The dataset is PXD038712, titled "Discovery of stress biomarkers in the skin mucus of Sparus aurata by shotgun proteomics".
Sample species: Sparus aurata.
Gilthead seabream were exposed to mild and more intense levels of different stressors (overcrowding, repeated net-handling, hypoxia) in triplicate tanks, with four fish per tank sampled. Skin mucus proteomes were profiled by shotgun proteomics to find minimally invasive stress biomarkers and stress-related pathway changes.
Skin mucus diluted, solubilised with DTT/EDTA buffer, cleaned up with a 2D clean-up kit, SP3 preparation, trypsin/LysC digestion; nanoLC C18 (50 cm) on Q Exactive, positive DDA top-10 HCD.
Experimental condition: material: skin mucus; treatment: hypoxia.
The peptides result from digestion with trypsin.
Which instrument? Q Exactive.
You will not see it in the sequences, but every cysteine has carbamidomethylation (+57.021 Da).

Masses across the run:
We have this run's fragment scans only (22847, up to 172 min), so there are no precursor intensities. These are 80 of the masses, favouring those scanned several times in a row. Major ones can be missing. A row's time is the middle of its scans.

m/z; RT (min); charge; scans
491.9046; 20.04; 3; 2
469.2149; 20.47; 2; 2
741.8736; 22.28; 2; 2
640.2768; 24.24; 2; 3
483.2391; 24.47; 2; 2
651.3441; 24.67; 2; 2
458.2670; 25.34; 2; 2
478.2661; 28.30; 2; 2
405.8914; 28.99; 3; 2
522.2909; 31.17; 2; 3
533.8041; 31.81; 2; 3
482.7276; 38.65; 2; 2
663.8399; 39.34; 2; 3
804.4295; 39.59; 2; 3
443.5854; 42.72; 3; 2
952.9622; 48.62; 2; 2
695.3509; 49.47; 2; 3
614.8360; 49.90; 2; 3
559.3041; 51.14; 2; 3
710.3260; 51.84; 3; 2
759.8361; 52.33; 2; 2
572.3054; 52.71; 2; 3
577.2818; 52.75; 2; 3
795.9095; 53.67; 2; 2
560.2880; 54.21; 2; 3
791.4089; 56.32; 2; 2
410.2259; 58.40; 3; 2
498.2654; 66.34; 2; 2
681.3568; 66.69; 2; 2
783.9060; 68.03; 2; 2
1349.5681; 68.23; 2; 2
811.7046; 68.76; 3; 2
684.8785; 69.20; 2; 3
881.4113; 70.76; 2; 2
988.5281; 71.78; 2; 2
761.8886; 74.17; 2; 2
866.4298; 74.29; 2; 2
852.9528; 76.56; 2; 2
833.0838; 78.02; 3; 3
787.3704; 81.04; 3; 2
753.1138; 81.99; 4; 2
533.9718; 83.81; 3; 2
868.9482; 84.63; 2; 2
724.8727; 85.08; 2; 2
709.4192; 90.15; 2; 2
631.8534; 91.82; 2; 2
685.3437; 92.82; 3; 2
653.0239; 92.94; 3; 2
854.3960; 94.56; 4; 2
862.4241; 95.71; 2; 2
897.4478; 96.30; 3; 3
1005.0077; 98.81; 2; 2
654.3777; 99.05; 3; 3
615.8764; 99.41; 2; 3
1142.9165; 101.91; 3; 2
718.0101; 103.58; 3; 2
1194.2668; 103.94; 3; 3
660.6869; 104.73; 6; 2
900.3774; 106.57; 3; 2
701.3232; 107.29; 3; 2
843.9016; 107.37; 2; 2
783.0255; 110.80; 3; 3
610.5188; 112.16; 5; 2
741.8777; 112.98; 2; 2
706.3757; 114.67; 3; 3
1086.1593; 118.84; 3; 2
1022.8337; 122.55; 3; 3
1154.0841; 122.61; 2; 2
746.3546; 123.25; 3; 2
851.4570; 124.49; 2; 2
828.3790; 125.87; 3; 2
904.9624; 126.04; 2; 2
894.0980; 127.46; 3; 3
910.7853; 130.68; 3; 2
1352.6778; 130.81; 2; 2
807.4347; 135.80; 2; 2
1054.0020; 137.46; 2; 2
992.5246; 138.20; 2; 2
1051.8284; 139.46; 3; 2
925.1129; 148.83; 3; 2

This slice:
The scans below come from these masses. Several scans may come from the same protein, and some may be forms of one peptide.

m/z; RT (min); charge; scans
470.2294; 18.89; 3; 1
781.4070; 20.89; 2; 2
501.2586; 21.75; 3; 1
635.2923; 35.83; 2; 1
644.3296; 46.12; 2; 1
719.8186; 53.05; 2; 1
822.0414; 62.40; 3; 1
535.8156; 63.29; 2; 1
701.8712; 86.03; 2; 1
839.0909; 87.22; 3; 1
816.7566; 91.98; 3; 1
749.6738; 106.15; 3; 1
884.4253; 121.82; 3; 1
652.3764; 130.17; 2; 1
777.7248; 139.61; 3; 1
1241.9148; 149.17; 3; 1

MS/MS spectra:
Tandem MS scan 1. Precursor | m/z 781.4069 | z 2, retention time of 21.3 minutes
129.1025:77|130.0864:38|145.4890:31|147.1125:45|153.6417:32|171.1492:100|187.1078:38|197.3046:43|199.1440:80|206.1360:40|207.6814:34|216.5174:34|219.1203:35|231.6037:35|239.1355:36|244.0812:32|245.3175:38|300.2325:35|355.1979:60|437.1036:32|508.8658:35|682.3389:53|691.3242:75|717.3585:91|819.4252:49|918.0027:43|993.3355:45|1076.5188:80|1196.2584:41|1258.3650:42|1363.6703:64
Match: VVSSIEQKAAEGSEK
Est. probability: 90%
Protein: Tyrosine 3-monooxygenase/tryptophan 5-monooxygenase activation protein, beta polypeptide like (LOC115567184, A0A671V5M6)
Peaks accounted for:
129.1025: y(1)-H2O
130.0864: y(1)-NH3
147.1125: y(1)
171.1492: a(2)
187.1078: internal-VS
199.1440: b(2)
355.1979: b(4)-H2O
682.3389: y(13)++
691.3242: y(7)
819.4252: y(8)
1076.5188: y(10)
1363.6703: y(13)

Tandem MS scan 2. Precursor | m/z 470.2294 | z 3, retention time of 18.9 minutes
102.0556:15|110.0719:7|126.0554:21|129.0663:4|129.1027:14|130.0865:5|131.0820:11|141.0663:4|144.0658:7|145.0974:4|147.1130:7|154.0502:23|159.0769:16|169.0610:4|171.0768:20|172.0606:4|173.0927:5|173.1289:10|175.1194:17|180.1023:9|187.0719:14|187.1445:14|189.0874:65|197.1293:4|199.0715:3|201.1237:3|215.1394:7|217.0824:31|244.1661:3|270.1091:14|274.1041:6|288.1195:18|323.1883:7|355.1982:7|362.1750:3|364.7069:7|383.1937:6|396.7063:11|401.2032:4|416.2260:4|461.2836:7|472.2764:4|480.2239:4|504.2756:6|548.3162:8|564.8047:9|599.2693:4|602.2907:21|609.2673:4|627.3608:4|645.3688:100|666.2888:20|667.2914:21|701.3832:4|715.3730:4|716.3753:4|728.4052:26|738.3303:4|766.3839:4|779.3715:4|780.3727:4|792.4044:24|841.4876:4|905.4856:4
Match: SEGETIM(ox)PSTGKR
Est. probability: 99%
Protein: Coatomer subunit delta (ARCN1, A0A671UKN7)
Peaks accounted for:
102.0556: imm(E)
131.0820: internal-TG-CO
141.0663: internal-TG-H2O
159.0769: internal-TG
169.0610: internal-EG-H2O
175.1194: y(1)
187.0719: internal-EG
187.1445: internal-TI-CO
189.0874: a(2)
197.1293: internal-TI-H2O
199.0715: b(2)-H2O
215.1394: internal-TI
217.0824: b(2)
270.1091: internal-GET-H2O
274.1041: b(3)
288.1195: internal-GET
323.1883: y(6)++
362.1750: internal-TIM(ox)
364.7069: y(7)-CH4SO++
396.7063: y(7)++
401.2032: internal-GETI
461.2836: y(4)
548.3162: y(5)
599.2693: b(6)-H2O
609.2673: b(12)-NH3++
627.3608: y(6)-H2O
645.3688: y(6)
728.4052: y(7)-CH4SO
792.4044: y(7)
841.4876: y(8)-CH4SO
905.4856: y(8)

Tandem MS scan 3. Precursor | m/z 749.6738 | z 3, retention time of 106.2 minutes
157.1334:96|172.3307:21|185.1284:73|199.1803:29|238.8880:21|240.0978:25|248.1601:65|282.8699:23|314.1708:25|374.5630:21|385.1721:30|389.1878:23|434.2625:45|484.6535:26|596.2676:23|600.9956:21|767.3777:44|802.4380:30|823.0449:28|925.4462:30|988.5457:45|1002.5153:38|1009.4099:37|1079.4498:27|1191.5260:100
Match: LAEQAERYDDM(ox)AAAMMSVTK
Est. probability: 50%
Other possibilities: LAEQAERYDDMAAAM(ox)MSVTK, probability 25%; LAEQAERYDDMAAAMM(ox)SVTK, probability 15%
Protein: Tyrosine 3-monooxygenase/tryptophan 5-monooxygenase activation protein, beta polypeptide like (LOC115567184, A0A671V5M6)
Peaks accounted for under the best match:
157.1334: a(2)
185.1284: b(2)
248.1601: y(2)
314.1708: b(3)
434.2625: y(4)
596.2676: b(10)++
767.3777: y(7)
1191.5260: b(10)

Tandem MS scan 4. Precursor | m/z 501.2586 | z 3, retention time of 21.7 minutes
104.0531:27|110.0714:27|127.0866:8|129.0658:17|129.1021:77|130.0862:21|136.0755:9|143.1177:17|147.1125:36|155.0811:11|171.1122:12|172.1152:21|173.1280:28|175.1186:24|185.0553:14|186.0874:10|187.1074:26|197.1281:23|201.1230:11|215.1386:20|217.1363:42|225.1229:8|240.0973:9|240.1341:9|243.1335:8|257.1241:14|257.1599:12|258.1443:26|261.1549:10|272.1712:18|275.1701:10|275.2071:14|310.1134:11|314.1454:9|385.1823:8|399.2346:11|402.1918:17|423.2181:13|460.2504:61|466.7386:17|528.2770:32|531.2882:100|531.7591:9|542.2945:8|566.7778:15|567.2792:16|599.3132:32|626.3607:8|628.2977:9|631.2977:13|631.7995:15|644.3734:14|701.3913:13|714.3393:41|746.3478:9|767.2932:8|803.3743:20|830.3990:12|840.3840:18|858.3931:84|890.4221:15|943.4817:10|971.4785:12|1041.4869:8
Match: LSLSNGAAGGGAGVEGGK
Est. probability: 60%
Other possibilities: something unlisted, probability 40%
Protein: ubiquitinyl hydrolase 1 (USP43, A0A671VAI6), if the peptide is right
Peaks accounted for:
129.1021: y(1)-H2O
130.0862: y(1)-NH3
147.1125: y(1)
173.1280: a(2)
187.1074: y(2)-NH3
201.1230: b(2)
261.1549: y(3)
528.2770: y(6)-H2O
599.3132: y(7)-H2O
714.3393: y(9)-NH3

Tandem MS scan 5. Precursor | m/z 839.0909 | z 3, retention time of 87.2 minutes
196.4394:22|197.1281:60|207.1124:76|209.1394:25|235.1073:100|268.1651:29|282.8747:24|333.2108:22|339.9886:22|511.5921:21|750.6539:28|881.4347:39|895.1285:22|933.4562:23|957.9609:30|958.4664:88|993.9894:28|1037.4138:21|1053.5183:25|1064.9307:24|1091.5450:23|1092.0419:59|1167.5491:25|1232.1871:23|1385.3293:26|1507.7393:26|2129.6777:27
Match: AYVPVAPICTDKFTAEQYQSVK
Est. probability: 90%
Protein: Putative protein-lysine deacylase ABHD14B (ABHD14B, A0A671W9Q2)
Peaks accounted for:
207.1124: a(2)
235.1073: b(2)
268.1651: internal-PVA
333.2108: y(3)
881.4347: y(7)
957.9609: y(16)++
1053.5183: y(9)
1091.5450: y(19)++
1092.0419: y(19)++ isotope

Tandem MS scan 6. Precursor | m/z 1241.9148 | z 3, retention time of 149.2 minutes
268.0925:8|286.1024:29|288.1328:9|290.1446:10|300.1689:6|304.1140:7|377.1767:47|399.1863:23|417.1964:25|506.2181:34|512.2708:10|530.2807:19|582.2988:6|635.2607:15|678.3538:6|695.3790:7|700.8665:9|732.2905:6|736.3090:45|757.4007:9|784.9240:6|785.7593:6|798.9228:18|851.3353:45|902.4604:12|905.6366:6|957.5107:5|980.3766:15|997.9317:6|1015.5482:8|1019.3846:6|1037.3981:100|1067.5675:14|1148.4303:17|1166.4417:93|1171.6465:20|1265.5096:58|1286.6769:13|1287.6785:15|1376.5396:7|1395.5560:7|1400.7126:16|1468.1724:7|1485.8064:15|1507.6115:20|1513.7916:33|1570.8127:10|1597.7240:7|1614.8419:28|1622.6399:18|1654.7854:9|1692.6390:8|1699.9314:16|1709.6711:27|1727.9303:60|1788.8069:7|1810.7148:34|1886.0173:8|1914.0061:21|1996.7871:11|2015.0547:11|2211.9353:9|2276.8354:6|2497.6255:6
Match: DSTLIMQLLRDNLTLWTSDNQVEGEDTEESRD
Est. probability: 99%
Protein: Tyrosine 3-monooxygenase/tryptophan 5-monooxygenase activation protein, beta polypeptide like (LOC115567184, A0A671V5M6)
Peaks accounted for:
286.1024: b(3)-H2O
288.1328: internal-WT
290.1446: y(2)
300.1689: internal-LW
304.1140: b(3)
377.1767: y(3)
399.1863: b(4)-H2O
417.1964: b(4)
506.2181: y(4)
512.2708: b(5)-H2O
530.2807: b(5)
635.2607: y(5)
700.8665: b(12)++
736.3090: y(6)
757.4007: b(13)++
798.9228: b(14)-H2O++
851.3353: y(7)
902.4604: b(8)
957.5107: b(16)++
980.3766: y(8)
1015.5482: b(9)
1019.3846: y(9)-H2O
1037.3981: y(9)
1148.4303: y(10)-H2O
1166.4417: y(10)
1171.6465: b(10)
1265.5096: y(11)
1286.6769: b(11)
1287.6785: b(11) isotope
1376.5396: y(12)-NH3
1400.7126: b(12)
1468.1724: y(25)++
1485.8064: a(13)
1507.6115: y(13)
1513.7916: b(13)
1597.7240: y(27)++
1614.8419: b(14)
1622.6399: y(14)
1692.6390: y(15)-NH3
1699.9314: a(15)
1709.6711: y(15)
1727.9303: b(15)
1810.7148: y(16)
1886.0173: a(16)
1914.0061: b(16)
1996.7871: y(17)
2015.0547: b(17)

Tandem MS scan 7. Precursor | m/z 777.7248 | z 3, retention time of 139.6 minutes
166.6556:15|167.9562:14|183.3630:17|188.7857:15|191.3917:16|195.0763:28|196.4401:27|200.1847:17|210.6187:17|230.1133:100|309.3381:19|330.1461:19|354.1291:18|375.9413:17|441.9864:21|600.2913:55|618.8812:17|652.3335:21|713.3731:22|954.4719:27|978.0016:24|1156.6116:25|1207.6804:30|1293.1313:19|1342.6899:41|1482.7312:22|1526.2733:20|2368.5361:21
Match: TQFPESWLWSDIKLPACPR
Est. probability: 90%
Protein: Complement C3-like (LOC115582874, A0A671YQN5)
Peaks accounted for:
230.1133: b(2)
600.2913: y(5)
652.3335: y(16)+++
713.3731: y(6)
978.0016: y(16)++
1156.6116: y(10)
1342.6899: y(11)

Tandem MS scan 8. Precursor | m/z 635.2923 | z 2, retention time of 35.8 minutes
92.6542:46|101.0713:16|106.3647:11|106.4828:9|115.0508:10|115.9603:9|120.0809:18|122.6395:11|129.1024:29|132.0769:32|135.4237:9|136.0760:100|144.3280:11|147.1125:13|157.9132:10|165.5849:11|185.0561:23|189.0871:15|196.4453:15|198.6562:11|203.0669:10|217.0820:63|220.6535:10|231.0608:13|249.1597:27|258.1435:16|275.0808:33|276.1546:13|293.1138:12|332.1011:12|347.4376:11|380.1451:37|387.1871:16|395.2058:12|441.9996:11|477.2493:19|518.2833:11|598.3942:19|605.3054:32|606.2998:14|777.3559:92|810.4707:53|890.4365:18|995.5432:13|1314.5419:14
Match: SEYIGDGAACVK
Est. probability: 99%
Protein: a variant or close relative of Complement C3-like (LOC115582874, A0A671YQN5)
Peaks accounted for:
129.1024: y(1)-H2O
136.0760: imm(Y)
147.1125: y(1)
189.0871: a(2)
217.0820: b(2)
380.1451: b(3)
477.2493: y(4)
605.3054: y(6)
777.3559: y(8)
890.4365: y(9)

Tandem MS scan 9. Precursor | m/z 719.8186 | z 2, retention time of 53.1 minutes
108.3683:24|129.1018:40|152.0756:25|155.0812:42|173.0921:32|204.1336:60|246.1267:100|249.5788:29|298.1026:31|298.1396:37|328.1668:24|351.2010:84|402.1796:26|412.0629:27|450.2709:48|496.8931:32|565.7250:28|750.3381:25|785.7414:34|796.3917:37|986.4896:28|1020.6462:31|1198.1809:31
Match: EADSDGGEEVVFGK
Est. probability: 60%
Other possibilities: something unlisted, probability 40%
Protein: Exosome RNA helicase MTR4 (MTREX, A0A671V4T6), if the peptide is right
Peaks accounted for:
129.1018: y(1)-H2O
173.0921: a(2)
204.1336: y(2)
298.1026: b(3)-H2O
351.2010: y(3)
450.2709: y(4)

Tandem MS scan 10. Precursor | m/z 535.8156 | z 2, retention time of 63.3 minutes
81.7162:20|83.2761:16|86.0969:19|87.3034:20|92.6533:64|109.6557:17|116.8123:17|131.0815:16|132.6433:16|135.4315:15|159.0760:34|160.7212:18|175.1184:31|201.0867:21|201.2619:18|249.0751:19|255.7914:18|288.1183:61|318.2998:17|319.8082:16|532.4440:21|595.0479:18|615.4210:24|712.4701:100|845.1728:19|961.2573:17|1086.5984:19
Match: TGEAPTLLIR
Est. probability: 99%
Protein: Ig-like domain-containing protein (A0A671THR4)
Peaks accounted for:
86.0969: imm(L/I)
131.0815: a(2)
159.0760: b(2)
175.1184: y(1)
201.0867: internal-EA
288.1183: b(3)
615.4210: y(5)
712.4701: y(6)

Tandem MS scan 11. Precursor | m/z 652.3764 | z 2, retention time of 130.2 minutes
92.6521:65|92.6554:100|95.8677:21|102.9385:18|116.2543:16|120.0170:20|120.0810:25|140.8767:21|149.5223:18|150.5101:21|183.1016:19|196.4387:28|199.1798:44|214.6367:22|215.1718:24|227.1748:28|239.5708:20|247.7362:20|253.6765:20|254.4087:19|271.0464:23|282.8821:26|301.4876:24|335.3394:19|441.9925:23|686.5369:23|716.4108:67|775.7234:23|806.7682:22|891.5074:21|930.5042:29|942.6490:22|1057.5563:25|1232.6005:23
Match: ILFVDPTLMVR
Est. probability: 90%
Protein: Anterior gradient 1 (agr1, A0A671VTW1)
Peaks accounted for:
120.0810: imm(F)
199.1798: a(2)
227.1748: b(2)
716.4108: y(6)
930.5042: y(8)

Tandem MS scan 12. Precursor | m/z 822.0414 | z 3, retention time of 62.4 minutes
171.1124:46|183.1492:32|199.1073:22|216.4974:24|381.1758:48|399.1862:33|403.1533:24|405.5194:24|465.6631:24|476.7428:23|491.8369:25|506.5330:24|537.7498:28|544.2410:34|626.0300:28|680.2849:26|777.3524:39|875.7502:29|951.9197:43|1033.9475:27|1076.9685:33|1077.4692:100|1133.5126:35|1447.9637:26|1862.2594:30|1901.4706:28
Match: TPLSYSCETRSEYIGDGAACVK
Est. probability: 60%
Other possibilities: something unlisted, probability 40%
Protein: a variant or close relative of Complement C3-like (LOC115582874, A0A671YQN5), if the peptide is right
Peaks accounted for:
171.1124: a(2)
199.1073: b(2)
777.3524: y(8)
951.9197: y(17)++
1076.9685: y(19)++
1133.5126: y(20)++

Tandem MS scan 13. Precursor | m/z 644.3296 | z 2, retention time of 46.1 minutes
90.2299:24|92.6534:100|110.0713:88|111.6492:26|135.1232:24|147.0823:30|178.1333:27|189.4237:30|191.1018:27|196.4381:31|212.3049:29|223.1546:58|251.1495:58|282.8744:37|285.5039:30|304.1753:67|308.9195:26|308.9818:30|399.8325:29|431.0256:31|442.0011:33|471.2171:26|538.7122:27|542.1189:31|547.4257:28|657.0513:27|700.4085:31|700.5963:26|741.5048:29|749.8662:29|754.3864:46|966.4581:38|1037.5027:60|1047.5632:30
Match: HLAPDGYYVPR
Est. probability: 90%
Protein: Anterior gradient 1 (agr1, A0A671VTW1)
Peaks accounted for:
110.0713: imm(H)
223.1546: a(2)
251.1495: b(2)
304.1753: b(3)-H2O
754.3864: y(6)
966.4581: y(8)
1037.5027: y(9)

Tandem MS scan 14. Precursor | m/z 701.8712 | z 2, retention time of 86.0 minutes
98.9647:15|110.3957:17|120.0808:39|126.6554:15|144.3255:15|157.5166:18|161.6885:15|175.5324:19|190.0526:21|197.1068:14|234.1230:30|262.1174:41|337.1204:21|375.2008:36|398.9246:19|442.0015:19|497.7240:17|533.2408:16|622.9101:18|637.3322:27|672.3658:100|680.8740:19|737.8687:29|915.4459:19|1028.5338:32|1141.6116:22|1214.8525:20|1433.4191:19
Match: NFLLQDPETVAR
Est. probability: 90%
Protein: Serine hydroxymethyltransferase (SHMT2, A0A671XUY7)
Peaks accounted for:
120.0808: imm(F)
234.1230: a(2)
262.1174: b(2)
375.2008: b(3)
672.3658: y(6)
915.4459: y(8)
1028.5338: y(9)
1141.6116: y(10)

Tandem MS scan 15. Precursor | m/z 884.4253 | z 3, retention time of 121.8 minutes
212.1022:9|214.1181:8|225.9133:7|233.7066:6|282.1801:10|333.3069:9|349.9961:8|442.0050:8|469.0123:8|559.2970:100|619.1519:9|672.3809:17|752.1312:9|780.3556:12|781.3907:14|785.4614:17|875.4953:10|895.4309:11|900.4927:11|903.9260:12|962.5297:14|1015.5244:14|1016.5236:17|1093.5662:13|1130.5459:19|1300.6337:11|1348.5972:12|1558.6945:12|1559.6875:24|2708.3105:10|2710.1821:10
Match: KIVSIGYNSMPNGCDDDLLPWTR
Est. probability: 90%
Protein: Deoxycytidylate deaminase (A0A671VX37)
Peaks accounted for:
212.1022: internal-PN
559.2970: y(4)
672.3809: y(5)
785.4614: y(6)
875.4953: b(8)
900.4927: y(7)
962.5297: b(9)
1015.5244: y(8)
1016.5236: y(8) isotope
1093.5662: b(10)
1130.5459: y(9)
1558.6945: y(13)

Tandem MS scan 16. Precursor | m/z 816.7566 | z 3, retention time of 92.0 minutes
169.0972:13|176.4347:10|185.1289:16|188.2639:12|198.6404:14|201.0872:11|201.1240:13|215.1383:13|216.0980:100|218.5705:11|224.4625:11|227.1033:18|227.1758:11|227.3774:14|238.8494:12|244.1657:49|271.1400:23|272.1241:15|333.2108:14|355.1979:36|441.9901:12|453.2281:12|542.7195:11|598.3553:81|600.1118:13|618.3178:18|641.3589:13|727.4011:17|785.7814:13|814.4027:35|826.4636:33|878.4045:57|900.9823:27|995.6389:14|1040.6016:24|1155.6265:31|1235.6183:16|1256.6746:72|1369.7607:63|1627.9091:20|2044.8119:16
Match: SAGMTSISSGSIITDTIVEPEKPK
Est. probability: 90%
Protein: Coatomer subunit delta (ARCN1, A0A671UKN7)
Peaks accounted for:
201.1240: internal-SI
215.1383: internal-IT
216.0980: b(3)
227.1033: internal-EP
227.1758: internal-II
244.1657: y(2)
355.1979: y(6)-H2O++
598.3553: y(5)
727.4011: y(6)
826.4636: y(7)
900.9823: y(17)++
1040.6016: y(9)
1155.6265: y(10)
1256.6746: y(11)
1369.7607: y(12)

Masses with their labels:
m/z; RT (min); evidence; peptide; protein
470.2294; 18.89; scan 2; SEGETIM(ox)PSTGKR; ARCN1
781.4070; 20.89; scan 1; VVSSIEQKAAEGSEK; Tyrosine 3-monooxygenase/tryptophan 5-monooxygenase activation protein, beta polypeptide like (A0A671V5M6)
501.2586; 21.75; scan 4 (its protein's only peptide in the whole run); LSLSNGAAGGGAGVEGGK (uncertain); USP43, if the peptide is right (rests on one peptide)
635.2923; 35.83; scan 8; SEYIGDGAACVK; a variant or close relative of Complement C3-like (A0A671YQN5)
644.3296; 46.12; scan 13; HLAPDGYYVPR; agr1
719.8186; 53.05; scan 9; EADSDGGEEVVFGK (uncertain); MTREX, if the peptide is right
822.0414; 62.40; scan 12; TPLSYSCETRSEYIGDGAACVK (uncertain); a variant or close relative of Complement C3-like (A0A671YQN5), if the peptide is right
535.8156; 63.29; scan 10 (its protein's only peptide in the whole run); TGEAPTLLIR; Ig-like domain-containing protein (A0A671THR4) (rests on one peptide)
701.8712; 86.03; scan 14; NFLLQDPETVAR; SHMT2
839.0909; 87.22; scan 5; AYVPVAPICTDKFTAEQYQSVK; ABHD14B
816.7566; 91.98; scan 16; SAGMTSISSGSIITDTIVEPEKPK; ARCN1
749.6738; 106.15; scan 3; LAEQAERYDDM(ox)AAAMMSVTK (site uncertain); Tyrosine 3-monooxygenase/tryptophan 5-monooxygenase activation protein, beta polypeptide like (A0A671V5M6)
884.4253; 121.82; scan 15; KIVSIGYNSMPNGCDDDLLPWTR; Deoxycytidylate deaminase (A0A671VX37)
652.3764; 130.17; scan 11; ILFVDPTLMVR; agr1
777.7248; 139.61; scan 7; TQFPESWLWSDIKLPACPR; Complement C3-like (A0A671YQN5)
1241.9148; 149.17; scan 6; DSTLIMQLLRDNLTLWTSDNQVEGEDTEESRD; Tyrosine 3-monooxygenase/tryptophan 5-monooxygenase activation protein, beta polypeptide like (A0A671V5M6)

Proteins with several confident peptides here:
- Scans 1, 3 and 6: 3 peptides of Tyrosine 3-monooxygenase/tryptophan 5-monooxygenase activation protein, beta polypeptide like (LOC115567184, A0A671V5M6). These scans cover residues 15-34, 64-78 and 217-248 of its 248 residues.
- Scans 2 and 16: 2 peptides of Coatomer subunit delta (ARCN1, A0A671UKN7). These scans cover residues 200-223 and 256-268 of its 522 residues.
- Scans 7 and 8: 2 peptides of Complement C3-like (LOC115582874, A0A671YQN5) or of its close relatives. Scan 12 may belong here too.
- Scans 11 and 13: 2 peptides of Anterior gradient 1 (agr1, A0A671VTW1). These scans cover residues 107-128 of its 165 residues.